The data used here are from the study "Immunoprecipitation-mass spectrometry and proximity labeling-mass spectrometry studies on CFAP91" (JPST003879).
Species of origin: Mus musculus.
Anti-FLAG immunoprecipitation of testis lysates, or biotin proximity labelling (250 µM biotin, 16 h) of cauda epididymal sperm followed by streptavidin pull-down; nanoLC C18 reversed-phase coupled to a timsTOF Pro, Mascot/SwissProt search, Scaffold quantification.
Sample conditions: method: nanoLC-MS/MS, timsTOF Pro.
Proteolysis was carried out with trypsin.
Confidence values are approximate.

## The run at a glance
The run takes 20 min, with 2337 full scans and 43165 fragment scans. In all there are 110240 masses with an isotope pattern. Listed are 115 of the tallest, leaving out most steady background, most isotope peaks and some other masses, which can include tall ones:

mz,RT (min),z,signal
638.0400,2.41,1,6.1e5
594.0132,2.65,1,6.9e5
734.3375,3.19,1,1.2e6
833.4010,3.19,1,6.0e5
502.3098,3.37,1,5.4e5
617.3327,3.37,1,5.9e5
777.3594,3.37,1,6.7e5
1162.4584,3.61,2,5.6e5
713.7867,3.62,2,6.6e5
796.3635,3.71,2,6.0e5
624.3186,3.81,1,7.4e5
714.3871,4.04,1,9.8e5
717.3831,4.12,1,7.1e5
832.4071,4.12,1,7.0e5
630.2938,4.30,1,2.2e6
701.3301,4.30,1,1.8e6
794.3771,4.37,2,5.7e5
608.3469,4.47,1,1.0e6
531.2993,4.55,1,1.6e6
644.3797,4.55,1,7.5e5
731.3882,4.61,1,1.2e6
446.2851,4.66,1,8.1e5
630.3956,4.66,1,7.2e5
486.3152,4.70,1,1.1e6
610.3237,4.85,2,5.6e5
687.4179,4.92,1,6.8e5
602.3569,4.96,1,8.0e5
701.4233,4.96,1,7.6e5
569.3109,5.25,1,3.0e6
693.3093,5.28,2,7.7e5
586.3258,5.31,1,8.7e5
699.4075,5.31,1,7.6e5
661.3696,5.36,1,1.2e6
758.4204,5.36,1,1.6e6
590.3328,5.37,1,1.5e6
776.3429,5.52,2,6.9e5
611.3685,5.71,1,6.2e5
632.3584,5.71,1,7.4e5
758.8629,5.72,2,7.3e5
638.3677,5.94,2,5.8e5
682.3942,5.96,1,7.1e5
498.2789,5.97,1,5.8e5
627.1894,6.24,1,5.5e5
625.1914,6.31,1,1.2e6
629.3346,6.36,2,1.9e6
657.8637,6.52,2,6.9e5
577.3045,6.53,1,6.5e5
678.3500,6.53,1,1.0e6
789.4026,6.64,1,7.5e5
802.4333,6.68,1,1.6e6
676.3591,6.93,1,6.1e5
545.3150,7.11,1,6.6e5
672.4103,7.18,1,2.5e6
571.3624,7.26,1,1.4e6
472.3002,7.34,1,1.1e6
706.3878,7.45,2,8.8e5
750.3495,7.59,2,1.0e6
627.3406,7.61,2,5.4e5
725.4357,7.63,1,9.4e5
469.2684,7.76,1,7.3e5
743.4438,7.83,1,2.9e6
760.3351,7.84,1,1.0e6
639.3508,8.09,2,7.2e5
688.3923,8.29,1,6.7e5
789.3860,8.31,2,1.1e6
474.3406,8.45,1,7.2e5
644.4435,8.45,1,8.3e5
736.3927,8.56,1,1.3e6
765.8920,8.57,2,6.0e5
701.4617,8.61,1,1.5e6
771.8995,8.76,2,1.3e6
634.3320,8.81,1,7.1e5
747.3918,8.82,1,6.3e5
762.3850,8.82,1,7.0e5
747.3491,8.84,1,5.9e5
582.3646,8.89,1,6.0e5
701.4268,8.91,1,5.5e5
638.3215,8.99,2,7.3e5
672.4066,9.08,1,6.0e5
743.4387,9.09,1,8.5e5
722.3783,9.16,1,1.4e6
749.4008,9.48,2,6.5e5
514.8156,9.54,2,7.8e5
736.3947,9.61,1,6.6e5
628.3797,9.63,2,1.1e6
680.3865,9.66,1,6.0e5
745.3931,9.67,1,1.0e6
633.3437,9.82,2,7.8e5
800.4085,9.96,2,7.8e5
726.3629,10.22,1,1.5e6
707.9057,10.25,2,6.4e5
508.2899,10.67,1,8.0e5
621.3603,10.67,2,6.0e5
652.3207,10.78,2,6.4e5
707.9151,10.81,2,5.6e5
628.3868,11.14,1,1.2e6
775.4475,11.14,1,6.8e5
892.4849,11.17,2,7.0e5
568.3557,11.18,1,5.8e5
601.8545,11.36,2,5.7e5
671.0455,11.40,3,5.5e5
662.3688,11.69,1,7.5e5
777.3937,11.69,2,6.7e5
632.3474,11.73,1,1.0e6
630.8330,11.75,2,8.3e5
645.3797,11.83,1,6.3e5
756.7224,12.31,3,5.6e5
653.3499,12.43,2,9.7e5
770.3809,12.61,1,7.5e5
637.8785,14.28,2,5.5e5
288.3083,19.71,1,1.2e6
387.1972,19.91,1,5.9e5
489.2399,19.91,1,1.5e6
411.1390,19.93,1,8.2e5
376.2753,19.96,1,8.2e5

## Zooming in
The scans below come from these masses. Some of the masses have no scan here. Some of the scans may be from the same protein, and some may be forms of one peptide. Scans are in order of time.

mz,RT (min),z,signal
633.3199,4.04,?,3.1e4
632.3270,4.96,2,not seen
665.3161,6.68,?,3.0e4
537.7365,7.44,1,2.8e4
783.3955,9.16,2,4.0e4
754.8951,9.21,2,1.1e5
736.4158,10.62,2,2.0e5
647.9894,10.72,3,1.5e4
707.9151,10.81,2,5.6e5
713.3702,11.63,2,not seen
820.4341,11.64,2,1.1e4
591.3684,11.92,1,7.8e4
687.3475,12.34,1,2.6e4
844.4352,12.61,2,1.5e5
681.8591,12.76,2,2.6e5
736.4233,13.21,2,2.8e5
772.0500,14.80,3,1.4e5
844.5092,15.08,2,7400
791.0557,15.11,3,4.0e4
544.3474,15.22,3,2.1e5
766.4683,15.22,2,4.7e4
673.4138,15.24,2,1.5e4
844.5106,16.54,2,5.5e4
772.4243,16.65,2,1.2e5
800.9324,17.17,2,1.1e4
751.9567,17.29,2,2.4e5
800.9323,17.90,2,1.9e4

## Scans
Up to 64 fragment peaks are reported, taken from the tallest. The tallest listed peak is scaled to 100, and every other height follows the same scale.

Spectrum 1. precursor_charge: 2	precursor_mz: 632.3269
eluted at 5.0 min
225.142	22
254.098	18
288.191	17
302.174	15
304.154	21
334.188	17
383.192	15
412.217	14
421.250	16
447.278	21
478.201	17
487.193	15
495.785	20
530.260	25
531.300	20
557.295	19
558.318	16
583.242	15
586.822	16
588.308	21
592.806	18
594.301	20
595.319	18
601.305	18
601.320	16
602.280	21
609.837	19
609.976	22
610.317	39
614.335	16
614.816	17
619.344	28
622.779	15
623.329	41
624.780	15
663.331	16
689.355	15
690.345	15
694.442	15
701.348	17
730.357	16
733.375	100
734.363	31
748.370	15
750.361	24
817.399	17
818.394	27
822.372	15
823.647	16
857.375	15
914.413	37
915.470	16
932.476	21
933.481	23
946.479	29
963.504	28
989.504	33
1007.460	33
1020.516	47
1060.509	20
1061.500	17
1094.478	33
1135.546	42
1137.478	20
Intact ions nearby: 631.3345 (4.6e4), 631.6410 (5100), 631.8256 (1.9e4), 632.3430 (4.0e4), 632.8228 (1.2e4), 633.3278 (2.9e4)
Candidate: KDSSITGELE[Carbamidomethyl]K, probability 60%; else KDSSITGELEK[Carbamidomethyl], probability 10%; else KDSSITGE[Carbamidomethyl]LEK, probability 5%
Same sequence; the site is what is uncertain.
Ion assignments (best match):
m/z 733.375: y6
m/z 1020.516: y9
m/z 1135.546: y10
m/z 623.329: parent-H2O++
m/z 818.394: b8
m/z 933.481: y8
m/z 557.295: y4-H2O
m/z 915.470: y8-H2O
m/z 302.174: int. SIT
m/z 689.355: b7

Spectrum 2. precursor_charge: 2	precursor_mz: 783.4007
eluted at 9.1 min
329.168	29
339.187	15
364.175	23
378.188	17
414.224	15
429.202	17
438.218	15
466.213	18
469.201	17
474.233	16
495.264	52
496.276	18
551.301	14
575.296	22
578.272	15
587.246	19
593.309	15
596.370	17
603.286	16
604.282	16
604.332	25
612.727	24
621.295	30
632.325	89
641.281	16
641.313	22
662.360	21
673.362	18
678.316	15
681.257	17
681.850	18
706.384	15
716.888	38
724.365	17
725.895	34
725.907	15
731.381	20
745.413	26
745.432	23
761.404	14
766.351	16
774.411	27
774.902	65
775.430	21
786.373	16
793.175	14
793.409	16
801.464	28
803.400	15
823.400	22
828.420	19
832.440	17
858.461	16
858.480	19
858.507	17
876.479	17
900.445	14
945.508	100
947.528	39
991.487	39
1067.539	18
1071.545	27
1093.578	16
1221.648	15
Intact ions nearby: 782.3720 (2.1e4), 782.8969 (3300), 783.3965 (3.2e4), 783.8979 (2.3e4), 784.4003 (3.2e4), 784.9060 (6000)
Candidate: unknown

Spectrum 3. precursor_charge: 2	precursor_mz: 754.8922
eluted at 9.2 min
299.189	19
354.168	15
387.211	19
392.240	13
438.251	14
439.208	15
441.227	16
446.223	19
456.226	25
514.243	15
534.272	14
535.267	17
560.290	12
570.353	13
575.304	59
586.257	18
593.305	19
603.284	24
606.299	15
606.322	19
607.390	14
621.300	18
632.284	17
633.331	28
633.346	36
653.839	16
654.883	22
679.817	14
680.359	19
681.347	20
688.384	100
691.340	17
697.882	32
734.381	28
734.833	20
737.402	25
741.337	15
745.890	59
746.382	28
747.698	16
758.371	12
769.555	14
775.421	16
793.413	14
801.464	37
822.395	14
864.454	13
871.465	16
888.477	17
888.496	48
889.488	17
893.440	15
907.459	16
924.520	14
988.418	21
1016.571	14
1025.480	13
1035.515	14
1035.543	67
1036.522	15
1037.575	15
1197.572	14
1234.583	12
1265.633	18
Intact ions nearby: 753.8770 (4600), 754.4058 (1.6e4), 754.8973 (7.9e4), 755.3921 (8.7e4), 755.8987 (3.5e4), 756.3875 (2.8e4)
Candidate: DKTEFSIIHYAGK, probability 98%
Ion assignments:
m/z 688.384: y6
m/z 1035.543: y9
m/z 575.304: y5
m/z 745.890: parent-H2O++
m/z 888.496: y8
m/z 801.464: y7
m/z 746.382: parent-NH3++
m/z 633.331: y11++
m/z 603.284: b5-H2O
m/z 1265.633: y11
m/z 621.300: b5
m/z 871.465: y8-NH3

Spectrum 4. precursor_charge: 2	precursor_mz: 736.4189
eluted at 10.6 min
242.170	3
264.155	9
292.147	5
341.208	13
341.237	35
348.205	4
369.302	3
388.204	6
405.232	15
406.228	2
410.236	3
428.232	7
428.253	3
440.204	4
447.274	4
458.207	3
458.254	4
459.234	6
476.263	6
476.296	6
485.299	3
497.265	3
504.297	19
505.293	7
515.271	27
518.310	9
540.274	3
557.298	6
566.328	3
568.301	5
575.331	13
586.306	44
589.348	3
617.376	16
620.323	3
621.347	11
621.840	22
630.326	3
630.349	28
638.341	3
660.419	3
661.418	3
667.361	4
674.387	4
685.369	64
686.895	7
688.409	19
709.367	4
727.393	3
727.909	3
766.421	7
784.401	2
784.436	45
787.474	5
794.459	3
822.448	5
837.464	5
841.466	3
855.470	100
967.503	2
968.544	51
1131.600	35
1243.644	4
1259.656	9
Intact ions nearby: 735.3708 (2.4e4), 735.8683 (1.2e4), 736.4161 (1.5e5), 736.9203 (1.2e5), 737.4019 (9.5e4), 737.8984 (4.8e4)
Candidate: VIQYLAVVASSH[Carbamidomethyl]K, probability 70%
Ion assignments:
m/z 855.470: y8
m/z 685.369: y6
m/z 968.544: y9
m/z 784.436: y7
m/z 586.306: y5
m/z 1131.600: y10
m/z 630.349: y11++
m/z 515.271: y4
m/z 621.840: y11-NH3++
m/z 688.409: b6
m/z 617.376: b5
m/z 621.347: y11-H2O++
m/z 1259.656: y11
m/z 766.421: y7-H2O
m/z 428.232: y3
m/z 686.895: y12++
m/z 476.263: y9-NH3++
m/z 557.298: y10-H2O++
m/z 787.474: b7
m/z 837.464: y8-H2O
m/z 667.361: y6-H2O
m/z 727.909: parent-NH3++

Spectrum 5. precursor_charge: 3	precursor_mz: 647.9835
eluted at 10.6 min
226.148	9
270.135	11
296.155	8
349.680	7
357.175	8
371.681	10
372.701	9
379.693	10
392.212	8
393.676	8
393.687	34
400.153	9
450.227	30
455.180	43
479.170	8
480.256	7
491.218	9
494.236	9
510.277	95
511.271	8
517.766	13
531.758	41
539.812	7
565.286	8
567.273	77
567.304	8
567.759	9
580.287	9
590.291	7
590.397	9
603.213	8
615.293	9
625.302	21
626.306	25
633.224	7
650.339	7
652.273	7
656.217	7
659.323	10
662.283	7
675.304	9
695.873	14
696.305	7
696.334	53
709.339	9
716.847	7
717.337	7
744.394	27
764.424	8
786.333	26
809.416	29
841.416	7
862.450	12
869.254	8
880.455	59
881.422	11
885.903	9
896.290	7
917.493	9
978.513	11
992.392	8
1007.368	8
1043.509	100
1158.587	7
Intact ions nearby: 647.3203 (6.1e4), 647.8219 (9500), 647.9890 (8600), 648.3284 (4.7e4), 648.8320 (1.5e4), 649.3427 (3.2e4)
Candidate: [Carbamidomethyl]-HEMPPHIYAIADTAYR, probability 40%; else H[Carbamidomethyl]EMPPHIYAIADTAYR, probability 15%; else HEM[Carbamidomethyl]PPHIYAIADTAYR, probability 10%; else HE[Carbamidomethyl]MPPHIYAIADTAYR, probability 5%
Same sequence; the site is what is uncertain.
Ion assignments (best match):
m/z 1043.509: y9
m/z 510.277: y4
m/z 567.273: b9++
m/z 880.455: y8
m/z 696.334: y6
m/z 455.180: b3
m/z 531.758: b8++
m/z 809.416: y7
m/z 744.394: y13++
m/z 786.333: b6
m/z 625.302: y5
m/z 695.873: y12++
m/z 862.450: y8-H2O
m/z 881.422: b7-H2O
m/z 659.323: b11++
m/z 511.271: int. PHIY
m/z 393.676: b6++
m/z 716.847: b12++

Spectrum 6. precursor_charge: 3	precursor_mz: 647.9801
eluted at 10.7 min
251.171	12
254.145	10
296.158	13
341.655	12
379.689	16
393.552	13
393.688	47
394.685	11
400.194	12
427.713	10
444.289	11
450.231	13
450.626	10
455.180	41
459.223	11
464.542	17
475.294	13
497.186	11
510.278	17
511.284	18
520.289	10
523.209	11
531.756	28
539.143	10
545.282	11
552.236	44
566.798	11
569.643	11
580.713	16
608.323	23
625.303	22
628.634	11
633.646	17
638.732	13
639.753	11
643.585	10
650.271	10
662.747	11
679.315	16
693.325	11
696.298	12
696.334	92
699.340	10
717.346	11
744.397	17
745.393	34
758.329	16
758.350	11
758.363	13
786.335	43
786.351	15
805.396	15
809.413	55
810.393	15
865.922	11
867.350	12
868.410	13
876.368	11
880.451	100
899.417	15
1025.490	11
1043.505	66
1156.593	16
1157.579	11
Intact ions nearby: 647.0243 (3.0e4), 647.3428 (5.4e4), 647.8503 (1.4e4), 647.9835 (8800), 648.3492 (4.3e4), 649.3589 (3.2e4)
Candidate: [Carbamidomethyl]-HEMPPHIYAIADTAYR, probability 25%; else H[Carbamidomethyl]EMPPHIYAIADTAYR, probability 5%
Same sequence; the site is what is uncertain.
Ion assignments (best match):
m/z 880.451: y8
m/z 696.334: y6
m/z 1043.505: y9
m/z 809.413: y7
m/z 786.335: b6
m/z 625.303: y5
m/z 744.397: y13++
m/z 1156.593: y10
m/z 679.315: y6-NH3
m/z 899.417: b7
m/z 758.350: b13-H2O++
m/z 865.922: y15-NH3++
m/z 1025.490: y9-H2O

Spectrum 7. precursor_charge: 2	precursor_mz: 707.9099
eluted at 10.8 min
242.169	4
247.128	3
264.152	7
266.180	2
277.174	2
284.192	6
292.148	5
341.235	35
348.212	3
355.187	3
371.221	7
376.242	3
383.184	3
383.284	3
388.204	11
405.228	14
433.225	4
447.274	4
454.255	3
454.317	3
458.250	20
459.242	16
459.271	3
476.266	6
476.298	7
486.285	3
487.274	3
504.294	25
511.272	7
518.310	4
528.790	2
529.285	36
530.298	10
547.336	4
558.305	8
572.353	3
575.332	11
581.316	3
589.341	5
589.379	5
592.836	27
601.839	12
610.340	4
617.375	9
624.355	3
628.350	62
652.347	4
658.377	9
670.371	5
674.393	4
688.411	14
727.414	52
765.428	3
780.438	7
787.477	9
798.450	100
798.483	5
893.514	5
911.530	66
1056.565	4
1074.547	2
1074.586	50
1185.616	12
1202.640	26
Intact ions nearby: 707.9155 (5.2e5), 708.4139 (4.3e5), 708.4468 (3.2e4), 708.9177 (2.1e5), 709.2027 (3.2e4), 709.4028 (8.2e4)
Candidate: VIQYLAVVASSHK, probability 99%
Ion assignments:
m/z 798.450: y8
m/z 911.530: y9
m/z 628.350: y6
m/z 727.414: y7
m/z 1074.586: y10
m/z 529.285: y10-NH3++
m/z 592.836: y11-H2O++
m/z 1202.640: y11
m/z 504.294: b4
m/z 688.411: b6
m/z 1185.616: y11-NH3
m/z 601.839: y11++
m/z 787.477: b7
m/z 658.377: y12++
m/z 617.375: b5
m/z 780.438: y8-H2O
m/z 511.272: y5-H2O
m/z 893.514: y9-H2O
m/z 589.379: a5
m/z 447.274: y9-H2O++
m/z 610.340: y6-H2O
m/z 1056.565: y10-H2O
m/z 528.790: y10-H2O++

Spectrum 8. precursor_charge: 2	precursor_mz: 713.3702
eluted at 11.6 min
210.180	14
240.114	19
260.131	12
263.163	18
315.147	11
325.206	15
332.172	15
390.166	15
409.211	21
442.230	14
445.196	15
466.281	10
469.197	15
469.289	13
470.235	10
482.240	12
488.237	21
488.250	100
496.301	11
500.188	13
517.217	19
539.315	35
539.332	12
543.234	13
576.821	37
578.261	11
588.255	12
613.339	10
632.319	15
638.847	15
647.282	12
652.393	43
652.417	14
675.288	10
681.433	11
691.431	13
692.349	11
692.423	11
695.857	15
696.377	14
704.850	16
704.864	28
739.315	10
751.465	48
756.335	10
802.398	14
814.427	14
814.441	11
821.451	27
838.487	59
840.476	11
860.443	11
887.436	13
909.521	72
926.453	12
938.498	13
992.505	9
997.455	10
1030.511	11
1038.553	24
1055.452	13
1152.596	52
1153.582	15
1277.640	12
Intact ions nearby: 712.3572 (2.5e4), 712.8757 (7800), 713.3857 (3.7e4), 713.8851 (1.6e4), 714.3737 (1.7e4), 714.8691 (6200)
Candidate: C[Carbamidomethyl]LNEASVLHNLR, probability 99%
Ion assignments:
m/z 909.521: y8
m/z 838.487: y7
m/z 1152.596: y10
m/z 751.465: y6
m/z 652.393: y5
m/z 576.821: y10++
m/z 539.315: y4
m/z 821.451: y7-NH3
m/z 1038.553: y9
m/z 517.217: b4
m/z 704.850: parent-NH3++
m/z 887.436: b8
m/z 500.188: b4-NH3
m/z 588.255: b5
m/z 756.335: b7-H2O
m/z 675.288: b6

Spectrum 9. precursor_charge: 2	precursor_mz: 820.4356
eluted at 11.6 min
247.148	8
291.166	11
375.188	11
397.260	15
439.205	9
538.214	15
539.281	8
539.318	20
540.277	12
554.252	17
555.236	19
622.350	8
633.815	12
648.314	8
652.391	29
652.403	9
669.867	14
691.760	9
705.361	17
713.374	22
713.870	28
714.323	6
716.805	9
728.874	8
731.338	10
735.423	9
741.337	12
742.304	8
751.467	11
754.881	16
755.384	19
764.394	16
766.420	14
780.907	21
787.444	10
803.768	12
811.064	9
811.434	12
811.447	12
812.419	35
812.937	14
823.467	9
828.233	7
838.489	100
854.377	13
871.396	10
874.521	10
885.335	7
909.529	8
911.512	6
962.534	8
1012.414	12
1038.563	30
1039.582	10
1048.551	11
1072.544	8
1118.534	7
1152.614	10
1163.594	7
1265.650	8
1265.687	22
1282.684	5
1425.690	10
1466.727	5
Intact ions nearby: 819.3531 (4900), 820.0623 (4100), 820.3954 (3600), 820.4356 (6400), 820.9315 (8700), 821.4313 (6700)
Against scan 8, the neutral mass is about 214.13 Da heavier. Shared peaks include that scan's y5, y6, y7, y8, y9 and y10. Shifted by that mass: that scan's b4 to 731.338 (b6 here).
Candidate: LTC[Carbamidomethyl]LNEASVLHNLR, probability 99%
Ion assignments:
m/z 838.489: y7
m/z 1038.563: y9
m/z 652.391: y5
m/z 713.870: y12++ isotope
m/z 713.374: y12++
m/z 1265.687: y11
m/z 755.384: y13-NH3++
m/z 754.881: y13-H2O++
m/z 811.434: parent-H2O++
m/z 751.467: y6
m/z 731.338: b6
m/z 1152.614: y10
m/z 871.396: b8-H2O
m/z 909.529: y8
m/z 714.323: b6-NH3

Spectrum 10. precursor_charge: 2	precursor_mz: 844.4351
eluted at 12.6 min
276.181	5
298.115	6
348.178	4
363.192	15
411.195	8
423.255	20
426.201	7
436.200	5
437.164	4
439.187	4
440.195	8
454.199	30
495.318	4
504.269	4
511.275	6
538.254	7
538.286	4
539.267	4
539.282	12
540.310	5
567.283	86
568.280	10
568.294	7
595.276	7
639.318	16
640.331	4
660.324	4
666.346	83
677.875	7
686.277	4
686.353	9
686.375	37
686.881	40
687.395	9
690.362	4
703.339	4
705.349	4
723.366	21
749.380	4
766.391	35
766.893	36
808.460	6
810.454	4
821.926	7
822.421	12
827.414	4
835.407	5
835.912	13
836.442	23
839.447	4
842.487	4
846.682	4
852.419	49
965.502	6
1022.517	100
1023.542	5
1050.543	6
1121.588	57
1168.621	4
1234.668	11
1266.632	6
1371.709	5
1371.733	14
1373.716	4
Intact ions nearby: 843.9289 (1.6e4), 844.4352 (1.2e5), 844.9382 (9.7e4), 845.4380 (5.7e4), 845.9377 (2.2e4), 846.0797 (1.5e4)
Candidate: [Carbamidomethyl]-VC[Carbamidomethyl]HLVGINVTDFTR, probability 85%
Ion assignments:
m/z 1022.517: y9
m/z 567.283: b10-NH3++
m/z 666.346: b5
m/z 1121.588: y10
m/z 852.419: y7
m/z 686.881: y12++ isotope
m/z 686.375: y12++
m/z 766.893: y13++ isotope
m/z 766.391: y13++
m/z 836.442: b7
m/z 723.366: b6
m/z 639.318: y5
m/z 1371.733: y12
m/z 835.912: parent-NH3++
m/z 1234.668: y11
m/z 538.254: y4
m/z 965.502: y8
m/z 835.407: y7-NH3
m/z 705.349: b6-H2O

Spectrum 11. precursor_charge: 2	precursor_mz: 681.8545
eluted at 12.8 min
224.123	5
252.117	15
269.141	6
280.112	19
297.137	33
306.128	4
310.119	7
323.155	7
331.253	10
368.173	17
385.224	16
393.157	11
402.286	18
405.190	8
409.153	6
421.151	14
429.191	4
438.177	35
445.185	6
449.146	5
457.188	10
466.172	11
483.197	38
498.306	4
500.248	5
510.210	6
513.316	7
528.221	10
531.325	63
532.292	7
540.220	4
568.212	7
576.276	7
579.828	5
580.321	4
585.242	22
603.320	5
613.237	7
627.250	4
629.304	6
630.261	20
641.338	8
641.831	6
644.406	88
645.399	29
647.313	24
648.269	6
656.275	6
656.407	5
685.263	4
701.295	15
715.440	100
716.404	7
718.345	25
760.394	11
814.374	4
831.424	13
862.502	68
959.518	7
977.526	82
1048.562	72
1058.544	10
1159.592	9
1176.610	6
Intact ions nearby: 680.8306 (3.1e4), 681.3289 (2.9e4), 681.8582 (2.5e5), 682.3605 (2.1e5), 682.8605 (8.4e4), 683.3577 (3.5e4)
Candidate: [Carbamidomethyl]-EQADFAIEALAK, probability 40%; else [Carbamidomethyl]-EQADFALEALAK, probability 40%; else E[Carbamidomethyl]QADFAIEALAK, probability 10%
Ion assignments (best match):
m/z 715.440: y7
m/z 644.406: y6
m/z 977.526: y9
m/z 1048.562: y10
m/z 862.502: y8
m/z 630.261: b5-H2O
m/z 701.295: b6-H2O
m/z 1159.592: y11-NH3
m/z 959.518: y9-H2O
m/z 648.269: b5
m/z 1176.610: y11
m/z 814.374: b7-H2O

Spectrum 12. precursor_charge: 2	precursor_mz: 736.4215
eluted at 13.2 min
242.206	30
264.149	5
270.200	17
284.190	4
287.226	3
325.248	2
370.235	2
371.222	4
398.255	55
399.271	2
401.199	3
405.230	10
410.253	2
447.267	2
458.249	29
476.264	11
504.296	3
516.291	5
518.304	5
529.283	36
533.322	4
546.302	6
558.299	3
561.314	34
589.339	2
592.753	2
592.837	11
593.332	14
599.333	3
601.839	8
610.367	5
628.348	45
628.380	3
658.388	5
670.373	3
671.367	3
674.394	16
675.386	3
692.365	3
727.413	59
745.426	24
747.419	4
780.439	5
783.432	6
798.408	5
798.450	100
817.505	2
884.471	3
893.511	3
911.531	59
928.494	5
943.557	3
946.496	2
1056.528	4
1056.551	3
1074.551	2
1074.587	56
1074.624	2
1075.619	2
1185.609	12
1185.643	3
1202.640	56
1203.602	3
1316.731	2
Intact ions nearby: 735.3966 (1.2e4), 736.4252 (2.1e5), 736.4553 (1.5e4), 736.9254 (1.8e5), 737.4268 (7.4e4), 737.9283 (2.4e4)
Compared with scan 7, this peptide measures about 57.02 Da heavier. Shared peaks include scan 7's y6, y7, y8, y9, y10, y11 and y11++. Moved by the same mass: scan 7's b5 to 674.394, b6 to 745.426.
Candidate: [Carbamidomethyl]-VIQYLAVVASSHK, probability 60%
Ion assignments:
m/z 798.450: y8
m/z 727.413: y7
m/z 911.531: y9
m/z 1074.587: y10
m/z 1202.640: y11
m/z 628.348: y6
m/z 529.283: y5
m/z 745.426: b6
m/z 674.394: b5
m/z 601.839: y11++
m/z 780.439: y8-H2O
m/z 1185.643: y11-NH3
m/z 943.557: b8
m/z 893.511: y9-H2O
m/z 447.267: y9-H2O++

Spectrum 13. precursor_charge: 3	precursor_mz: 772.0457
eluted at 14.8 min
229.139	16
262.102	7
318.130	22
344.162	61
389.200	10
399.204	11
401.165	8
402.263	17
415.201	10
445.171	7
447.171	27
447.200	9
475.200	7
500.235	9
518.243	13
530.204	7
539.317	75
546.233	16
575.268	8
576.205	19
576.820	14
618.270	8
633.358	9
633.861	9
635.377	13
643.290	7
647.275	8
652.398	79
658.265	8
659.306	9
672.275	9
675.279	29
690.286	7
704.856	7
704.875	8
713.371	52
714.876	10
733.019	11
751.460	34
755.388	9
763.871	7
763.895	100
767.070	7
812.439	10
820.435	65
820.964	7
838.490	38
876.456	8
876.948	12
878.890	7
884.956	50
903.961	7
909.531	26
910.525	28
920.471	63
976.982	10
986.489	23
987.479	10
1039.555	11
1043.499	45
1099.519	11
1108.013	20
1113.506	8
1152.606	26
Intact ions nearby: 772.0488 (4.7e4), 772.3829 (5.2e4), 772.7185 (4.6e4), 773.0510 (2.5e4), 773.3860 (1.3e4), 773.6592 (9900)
Relative to scan 9, the neutral mass is about 674.26 Da heavier. Recurring here: that scan's y5, y6, y7, y8, y10 and y12++.
Candidate: VEDMAELTC[Carbamidomethyl]LNEASVLHNLR, probability 99%
Ion assignments:
m/z 763.895: y13++
m/z 652.398: y5
m/z 820.435: y14++
m/z 920.471: y16++
m/z 713.371: y12++
m/z 884.956: y15++
m/z 1043.499: y18++
m/z 838.490: y7
m/z 751.460: y6
m/z 909.531: y8
m/z 1152.606: y10
m/z 1108.013: y19++
m/z 546.233: b5
m/z 576.820: y10++
m/z 1099.519: y19-NH3++
m/z 976.982: y17-H2O++
m/z 633.861: y11++ isotope
m/z 633.358: y11++
m/z 755.388: y13-NH3++
m/z 876.456: y15-NH3++
m/z 704.856: y12-NH3++

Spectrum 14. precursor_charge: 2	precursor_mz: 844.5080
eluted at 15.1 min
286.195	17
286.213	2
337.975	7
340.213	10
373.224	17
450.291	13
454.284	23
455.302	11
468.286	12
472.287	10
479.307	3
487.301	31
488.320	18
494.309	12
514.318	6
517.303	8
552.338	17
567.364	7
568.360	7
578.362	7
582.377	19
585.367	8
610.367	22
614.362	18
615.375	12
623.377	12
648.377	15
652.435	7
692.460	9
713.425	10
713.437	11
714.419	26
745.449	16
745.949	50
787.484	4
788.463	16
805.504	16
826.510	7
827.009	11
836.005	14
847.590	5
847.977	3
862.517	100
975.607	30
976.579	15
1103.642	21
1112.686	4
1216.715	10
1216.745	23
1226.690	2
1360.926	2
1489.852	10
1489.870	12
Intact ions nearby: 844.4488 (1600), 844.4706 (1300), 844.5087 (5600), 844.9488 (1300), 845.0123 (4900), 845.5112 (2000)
Candidate: VVSSVLQLGNIVFK[Carbamidomethyl]K, probability 65%; else VVSSVLQLGNIVFKK[Carbamidomethyl], probability 5%
Same sequence; the site is what is uncertain.
Ion assignments (best match):
m/z 862.517: y7
m/z 975.607: y8
m/z 1216.745: y10
m/z 1103.642: y9
m/z 552.338: y9++
m/z 788.463: y6-NH3
m/z 745.449: y13++
m/z 805.504: y6
m/z 836.005: parent-NH3++
m/z 1489.870: y13
m/z 713.425: b7
m/z 472.287: b5
m/z 585.367: b6
m/z 578.362: y4
m/z 567.364: b6-H2O
m/z 826.510: b8
m/z 479.307: y3

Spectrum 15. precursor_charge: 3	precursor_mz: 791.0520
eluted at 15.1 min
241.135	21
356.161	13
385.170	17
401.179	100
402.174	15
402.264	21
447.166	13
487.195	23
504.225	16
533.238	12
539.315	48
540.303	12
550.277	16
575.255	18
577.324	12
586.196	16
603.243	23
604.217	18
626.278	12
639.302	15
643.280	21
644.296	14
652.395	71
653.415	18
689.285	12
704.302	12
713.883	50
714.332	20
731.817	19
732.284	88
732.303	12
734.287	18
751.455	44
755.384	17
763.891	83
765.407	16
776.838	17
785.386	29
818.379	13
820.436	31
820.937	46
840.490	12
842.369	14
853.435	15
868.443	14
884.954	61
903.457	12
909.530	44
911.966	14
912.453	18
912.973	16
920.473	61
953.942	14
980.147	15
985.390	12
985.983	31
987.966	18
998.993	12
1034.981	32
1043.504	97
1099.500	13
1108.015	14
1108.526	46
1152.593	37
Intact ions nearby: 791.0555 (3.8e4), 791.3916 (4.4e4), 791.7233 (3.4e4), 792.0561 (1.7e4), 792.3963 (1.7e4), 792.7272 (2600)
Compared with scan 13, this peptide measures about 57.02 Da heavier. Recurring here: that scan's y8, y10, y13++, y14++, y15++, y16++, y18++ and y19++. Shifted by that mass: that scan's b5 to 603.243.
Candidate: [Carbamidomethyl]-VEDMAELTC[Carbamidomethyl]LNEASVLHNLR, probability 65%; else VE[Carbamidomethyl]DMAELTC[Carbamidomethyl]LNEASVLHNLR, probability 15%
Same sequence; the site is what is uncertain.
Ion assignments (best match):
m/z 1043.504: y18++
m/z 732.284: b6
m/z 763.891: y13++
m/z 652.395: y5
m/z 884.954: y15++
m/z 920.473: y16++
m/z 539.315: y4
m/z 820.937: y14++ isotope
m/z 909.530: y8
m/z 751.455: y6
m/z 1152.593: y10
m/z 1034.981: y18-NH3++
m/z 820.436: y14++
m/z 985.983: y17++
m/z 785.386: parent-NH3+++
m/z 603.243: b5
m/z 755.384: y13-NH3++
m/z 911.966: y16-NH3++
m/z 1108.015: y19++
m/z 1099.500: y19-NH3++

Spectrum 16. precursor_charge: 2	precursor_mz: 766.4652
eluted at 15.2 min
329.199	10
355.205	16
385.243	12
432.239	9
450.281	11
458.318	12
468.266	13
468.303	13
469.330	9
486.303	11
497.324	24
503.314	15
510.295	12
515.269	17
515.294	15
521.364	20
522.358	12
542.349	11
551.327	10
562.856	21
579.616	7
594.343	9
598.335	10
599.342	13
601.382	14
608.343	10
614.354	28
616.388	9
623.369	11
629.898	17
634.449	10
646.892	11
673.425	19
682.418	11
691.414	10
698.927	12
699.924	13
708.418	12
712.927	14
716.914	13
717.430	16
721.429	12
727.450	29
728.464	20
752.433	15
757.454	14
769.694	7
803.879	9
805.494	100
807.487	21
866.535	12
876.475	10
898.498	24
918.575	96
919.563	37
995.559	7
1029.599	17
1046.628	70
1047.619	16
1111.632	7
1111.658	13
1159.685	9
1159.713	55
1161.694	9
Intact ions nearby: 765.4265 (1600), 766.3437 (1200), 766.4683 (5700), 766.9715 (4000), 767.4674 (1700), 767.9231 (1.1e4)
Candidate: VSSVLQLGNIVFKK, probability 99%
Ion assignments:
m/z 805.494: y7
m/z 918.575: y8
m/z 1046.628: y9
m/z 1159.713: y10
m/z 614.354: b6
m/z 898.498: b9
m/z 673.425: y12++
m/z 1029.599: y9-NH3
m/z 629.898: y11++
m/z 757.454: parent-H2O++
m/z 708.418: y13-NH3++

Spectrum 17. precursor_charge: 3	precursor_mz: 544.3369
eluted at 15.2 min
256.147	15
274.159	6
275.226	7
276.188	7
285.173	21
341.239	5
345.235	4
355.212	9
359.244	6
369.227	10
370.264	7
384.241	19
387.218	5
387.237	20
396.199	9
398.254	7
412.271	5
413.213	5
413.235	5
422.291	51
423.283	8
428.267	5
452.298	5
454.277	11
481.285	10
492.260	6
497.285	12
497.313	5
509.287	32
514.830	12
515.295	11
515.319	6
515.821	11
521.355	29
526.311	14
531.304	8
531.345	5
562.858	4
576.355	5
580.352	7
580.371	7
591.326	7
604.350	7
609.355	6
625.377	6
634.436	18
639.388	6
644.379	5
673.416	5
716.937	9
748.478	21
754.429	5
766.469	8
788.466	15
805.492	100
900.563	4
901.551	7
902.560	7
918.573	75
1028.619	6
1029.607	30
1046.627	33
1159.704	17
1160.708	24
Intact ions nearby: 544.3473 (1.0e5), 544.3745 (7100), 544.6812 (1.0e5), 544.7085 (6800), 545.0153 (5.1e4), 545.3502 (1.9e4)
Compared with scan 16, the neutral mass is about 99.07 Da heavier. The two peak together, so the shorter may have broken off the longer in the ion source. The peaks in common include scan 16's y7, y8, y9, y10 and y12++.
Candidate: VVSSVLQLGNIVFKK, probability 99%
Ion assignments:
m/z 805.492: y7
m/z 918.573: y8
m/z 1046.627: y9
m/z 1029.607: y9-NH3
m/z 521.355: y4
m/z 1160.708: y10 isotope
m/z 748.478: y6
m/z 634.436: y5
m/z 1159.704: y10
m/z 788.466: y7-NH3
m/z 454.277: b5-H2O
m/z 716.937: y13++
m/z 766.469: y14++
m/z 902.560: y8-NH3 isotope
m/z 901.551: y8-NH3
m/z 580.371: y10++
m/z 515.319: y9-NH3++
m/z 413.213: int. QLGN
m/z 673.416: y12++

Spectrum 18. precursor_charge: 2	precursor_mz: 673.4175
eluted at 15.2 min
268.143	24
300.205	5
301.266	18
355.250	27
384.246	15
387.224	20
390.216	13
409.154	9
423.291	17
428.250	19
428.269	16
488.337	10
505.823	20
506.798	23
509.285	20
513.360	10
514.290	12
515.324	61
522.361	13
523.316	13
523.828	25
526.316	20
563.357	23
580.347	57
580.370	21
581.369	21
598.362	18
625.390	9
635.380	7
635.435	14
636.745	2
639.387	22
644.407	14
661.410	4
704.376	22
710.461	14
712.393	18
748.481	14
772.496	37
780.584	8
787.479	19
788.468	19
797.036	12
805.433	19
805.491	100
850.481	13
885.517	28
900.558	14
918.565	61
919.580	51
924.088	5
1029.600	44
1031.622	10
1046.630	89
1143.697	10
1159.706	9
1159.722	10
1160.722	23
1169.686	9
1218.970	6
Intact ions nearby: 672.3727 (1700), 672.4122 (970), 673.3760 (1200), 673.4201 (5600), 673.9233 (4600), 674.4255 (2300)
Compared with scan 16, the neutral mass is about 186.10 Da lighter. The two peak together, so the shorter may have broken off the longer in the ion source. Shared peaks include that scan's y7, y8, y9 and y10. Moved by the same mass, divided by the ion's charge: that scan's b6 to 428.250 (b4 here), b9 to 712.393 (b7 here), y12++ to 580.370 (y10++ here).
Candidate: SVLQLGNIVFKK, probability 99%
Ion assignments:
m/z 805.491: y7
m/z 1046.630: y9
m/z 918.565: y8
m/z 580.347: b6-H2O
m/z 1029.600: y9-NH3
m/z 523.828: y9++
m/z 580.370: y10++
m/z 788.468: y7-NH3
m/z 428.250: b4
m/z 712.393: b7
m/z 598.362: b6
m/z 748.481: y6
m/z 523.316: b5-H2O
m/z 1159.722: y10

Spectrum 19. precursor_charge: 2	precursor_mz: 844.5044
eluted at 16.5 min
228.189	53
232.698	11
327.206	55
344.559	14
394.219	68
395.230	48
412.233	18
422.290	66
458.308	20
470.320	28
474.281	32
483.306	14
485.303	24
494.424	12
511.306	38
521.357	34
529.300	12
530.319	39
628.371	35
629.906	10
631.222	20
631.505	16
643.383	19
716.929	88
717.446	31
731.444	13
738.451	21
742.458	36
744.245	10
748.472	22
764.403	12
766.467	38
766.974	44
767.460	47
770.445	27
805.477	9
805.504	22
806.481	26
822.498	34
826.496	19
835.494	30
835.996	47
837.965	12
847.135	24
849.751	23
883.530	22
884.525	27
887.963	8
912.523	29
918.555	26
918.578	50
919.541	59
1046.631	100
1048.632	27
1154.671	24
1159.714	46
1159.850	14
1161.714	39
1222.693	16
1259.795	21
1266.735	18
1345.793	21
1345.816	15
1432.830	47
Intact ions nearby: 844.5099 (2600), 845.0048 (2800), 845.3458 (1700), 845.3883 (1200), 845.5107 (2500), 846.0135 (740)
Against scan 17, this peptide measures about 57.01 Da heavier. Recurring here: scan 17's y6, y7, y8, y9, y10, y13++ and y14++.
Candidate: [Carbamidomethyl]-VVSSVLQLGNIVFKK, probability 80%
Ion assignments:
m/z 1046.631: y9
m/z 716.929: y13++
m/z 918.578: y8
m/z 835.996: parent-NH3++
m/z 1432.830: y13
m/z 1159.714: y10
m/z 766.974: y14++ isotope
m/z 766.467: y14++
m/z 835.494: parent-H2O++
m/z 770.445: b7
m/z 748.472: y6
m/z 805.504: y7
m/z 883.530: b8
m/z 1266.735: b12
m/z 1345.816: y12
m/z 731.444: y6-NH3
m/z 529.300: b5
m/z 629.906: y11++

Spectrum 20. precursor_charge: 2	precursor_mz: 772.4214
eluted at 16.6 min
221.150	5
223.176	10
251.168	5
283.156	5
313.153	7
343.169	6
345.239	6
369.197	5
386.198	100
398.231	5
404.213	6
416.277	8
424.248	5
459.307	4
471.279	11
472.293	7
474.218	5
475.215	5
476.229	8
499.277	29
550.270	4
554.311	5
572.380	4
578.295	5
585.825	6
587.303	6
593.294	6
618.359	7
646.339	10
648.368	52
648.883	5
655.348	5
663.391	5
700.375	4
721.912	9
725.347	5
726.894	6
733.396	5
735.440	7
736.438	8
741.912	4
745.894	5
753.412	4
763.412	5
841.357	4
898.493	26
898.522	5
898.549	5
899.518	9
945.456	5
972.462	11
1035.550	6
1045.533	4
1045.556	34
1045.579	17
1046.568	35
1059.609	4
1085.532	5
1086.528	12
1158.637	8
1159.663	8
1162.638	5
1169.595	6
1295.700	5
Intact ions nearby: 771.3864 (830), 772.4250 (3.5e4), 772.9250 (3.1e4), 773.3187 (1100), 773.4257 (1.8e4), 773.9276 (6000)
Candidate: TFHIFYYLLAGAK, probability 99%
Ion assignments:
m/z 648.368: y11++
m/z 898.493: y8
m/z 1045.579: y9
m/z 972.462: b7
m/z 646.339: b5
m/z 1158.637: y10
m/z 735.440: y7
m/z 763.412: parent-H2O++
m/z 1085.532: b8
m/z 1295.700: y11
m/z 572.380: y6

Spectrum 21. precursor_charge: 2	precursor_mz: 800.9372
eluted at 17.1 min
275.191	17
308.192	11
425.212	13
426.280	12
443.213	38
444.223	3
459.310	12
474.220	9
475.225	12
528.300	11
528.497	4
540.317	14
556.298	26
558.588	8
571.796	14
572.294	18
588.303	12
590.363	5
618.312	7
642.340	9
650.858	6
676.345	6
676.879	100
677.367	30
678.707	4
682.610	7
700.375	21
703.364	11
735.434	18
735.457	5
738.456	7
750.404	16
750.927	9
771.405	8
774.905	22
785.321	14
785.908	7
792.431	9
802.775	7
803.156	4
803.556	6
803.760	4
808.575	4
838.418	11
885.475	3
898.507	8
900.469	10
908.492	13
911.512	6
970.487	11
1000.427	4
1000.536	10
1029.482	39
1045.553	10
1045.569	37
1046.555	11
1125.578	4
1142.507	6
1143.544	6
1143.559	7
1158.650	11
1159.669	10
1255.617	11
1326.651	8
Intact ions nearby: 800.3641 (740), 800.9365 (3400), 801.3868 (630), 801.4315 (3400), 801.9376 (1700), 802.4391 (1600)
Candidate: not identified

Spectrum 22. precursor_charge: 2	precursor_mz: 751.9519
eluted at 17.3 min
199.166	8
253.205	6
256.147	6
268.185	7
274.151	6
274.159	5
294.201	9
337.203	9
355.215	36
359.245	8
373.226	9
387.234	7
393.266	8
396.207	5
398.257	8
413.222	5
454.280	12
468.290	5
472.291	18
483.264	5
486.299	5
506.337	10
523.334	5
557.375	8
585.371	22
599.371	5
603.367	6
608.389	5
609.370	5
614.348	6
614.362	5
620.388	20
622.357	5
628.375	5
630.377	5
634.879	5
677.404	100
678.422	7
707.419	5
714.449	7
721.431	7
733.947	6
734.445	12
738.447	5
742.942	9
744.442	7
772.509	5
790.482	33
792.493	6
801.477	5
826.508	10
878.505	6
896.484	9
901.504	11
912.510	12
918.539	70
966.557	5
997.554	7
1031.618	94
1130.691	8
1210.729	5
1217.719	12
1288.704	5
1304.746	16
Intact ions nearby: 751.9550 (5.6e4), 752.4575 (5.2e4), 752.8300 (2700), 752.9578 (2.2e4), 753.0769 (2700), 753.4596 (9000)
Relative to scan 17, the neutral mass is about 128.10 Da lighter. Moved by the same mass: scan 17's y5 to 506.337 (y4 here), y6 to 620.388 (y5 here), y7 to 677.404 (y6 here), y8 to 790.482 (y7 here), y9 to 918.539 (y8 here).
Candidate: VVSSVLQLGNIVFK, probability 99%
Ion assignments:
m/z 677.404: y6
m/z 1031.618: y9
m/z 918.539: y8
m/z 790.482: y7
m/z 585.371: b6
m/z 620.388: y5
m/z 1304.746: y12
m/z 1217.719: y11
m/z 901.504: y8-NH3
m/z 506.337: y4
m/z 826.508: b8
m/z 742.942: parent-H2O++
m/z 1130.691: y10
m/z 387.234: y7-NH3++
m/z 997.554: b10
m/z 609.370: y11++

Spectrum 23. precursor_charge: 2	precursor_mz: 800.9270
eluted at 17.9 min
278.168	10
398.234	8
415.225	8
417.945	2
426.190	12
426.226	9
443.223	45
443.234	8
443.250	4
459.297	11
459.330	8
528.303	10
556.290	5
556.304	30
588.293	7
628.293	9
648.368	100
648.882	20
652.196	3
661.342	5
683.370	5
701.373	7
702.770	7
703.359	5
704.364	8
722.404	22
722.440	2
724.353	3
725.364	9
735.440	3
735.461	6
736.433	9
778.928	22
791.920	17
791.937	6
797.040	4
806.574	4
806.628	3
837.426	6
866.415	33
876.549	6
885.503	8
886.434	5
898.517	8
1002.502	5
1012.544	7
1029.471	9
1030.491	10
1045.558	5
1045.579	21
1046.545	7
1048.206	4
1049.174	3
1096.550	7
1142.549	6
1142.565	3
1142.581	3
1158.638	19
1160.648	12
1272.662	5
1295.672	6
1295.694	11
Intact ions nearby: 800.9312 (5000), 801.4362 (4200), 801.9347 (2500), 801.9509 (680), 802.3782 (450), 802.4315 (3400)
Candidate: [Carbamidomethyl]-TFHIFYYLLAGAK, probability 45%
Ion assignments:
m/z 648.368: y11++
m/z 866.415: b6
m/z 1045.579: y9
m/z 1158.638: y10
m/z 791.920: parent-H2O++
m/z 459.297: y5
m/z 1295.694: y11
m/z 1029.471: b7
m/z 898.517: y8
m/z 703.359: b5
m/z 556.290: b4
m/z 735.440: y7
m/z 1142.565: b8

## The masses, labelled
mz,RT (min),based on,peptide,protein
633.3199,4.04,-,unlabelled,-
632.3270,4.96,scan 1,KDSSITGELE[Carbamidomethyl]K (uncertain),"Myh11, if the peptide is right"
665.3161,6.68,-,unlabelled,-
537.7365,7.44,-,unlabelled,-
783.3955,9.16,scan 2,unlabelled,-
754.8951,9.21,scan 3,DKTEFSIIHYAGK,Myh11
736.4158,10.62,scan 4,VIQYLAVVASSH[Carbamidomethyl]K (uncertain),"Myh11, if the peptide is right"
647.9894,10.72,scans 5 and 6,[Carbamidomethyl]-HEMPPHIYAIADTAYR (only a guess),"Myh11, if the peptide is right"
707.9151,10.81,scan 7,VIQYLAVVASSHK,Myh11
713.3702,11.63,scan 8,C[Carbamidomethyl]LNEASVLHNLR,Myh11 (or a close relative)
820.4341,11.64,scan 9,LTC[Carbamidomethyl]LNEASVLHNLR,Myh11 (or a close relative)
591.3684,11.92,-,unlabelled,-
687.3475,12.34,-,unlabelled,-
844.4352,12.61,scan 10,[Carbamidomethyl]-VC[Carbamidomethyl]HLVGINVTDFTR,Myh11
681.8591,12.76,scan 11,[Carbamidomethyl]-EQADFAIEALAK (site uncertain),Myh11 (or a close relative)
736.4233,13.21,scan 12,[Carbamidomethyl]-VIQYLAVVASSHK (uncertain),"Myh11, if the peptide is right"
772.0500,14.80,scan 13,VEDMAELTC[Carbamidomethyl]LNEASVLHNLR,Myh11
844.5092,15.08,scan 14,VVSSVLQLGNIVFK[Carbamidomethyl]K (uncertain),"Myh11, if the peptide is right"
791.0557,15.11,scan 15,[Carbamidomethyl]-VEDMAELTC[Carbamidomethyl]LNEASVLHNLR (uncertain),"Myh11, if the peptide is right"
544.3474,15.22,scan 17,VVSSVLQLGNIVFKK,Myh11
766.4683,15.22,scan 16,VSSVLQLGNIVFKK,Myh11
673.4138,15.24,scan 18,SVLQLGNIVFKK,Myh11
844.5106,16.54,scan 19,[Carbamidomethyl]-VVSSVLQLGNIVFKK (uncertain),"Myh11, if the peptide is right"
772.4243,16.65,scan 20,TFHIFYYLLAGAK,Myh11
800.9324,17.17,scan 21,unlabelled,-
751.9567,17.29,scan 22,VVSSVLQLGNIVFK,Myh11
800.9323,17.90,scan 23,[Carbamidomethyl]-TFHIFYYLLAGAK (only a guess),"Myh11, if the peptide is right"

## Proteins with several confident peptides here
- Scans 3, 7, 8, 9, 10, 11, 13, 16, 17, 18, 20 and 22: 12 peptides of Myosin-11 (Myh11, O08638). These scans cover residues 87-106, 191-203, 280-292, 349-363, 381-394, 415-426 and 571-583 of its 1972 residues. 3 of the peptides could also come from a close relative. Scans 1, 4, 5, 6, 12, 14, 15, 19 and 23 may belong here too.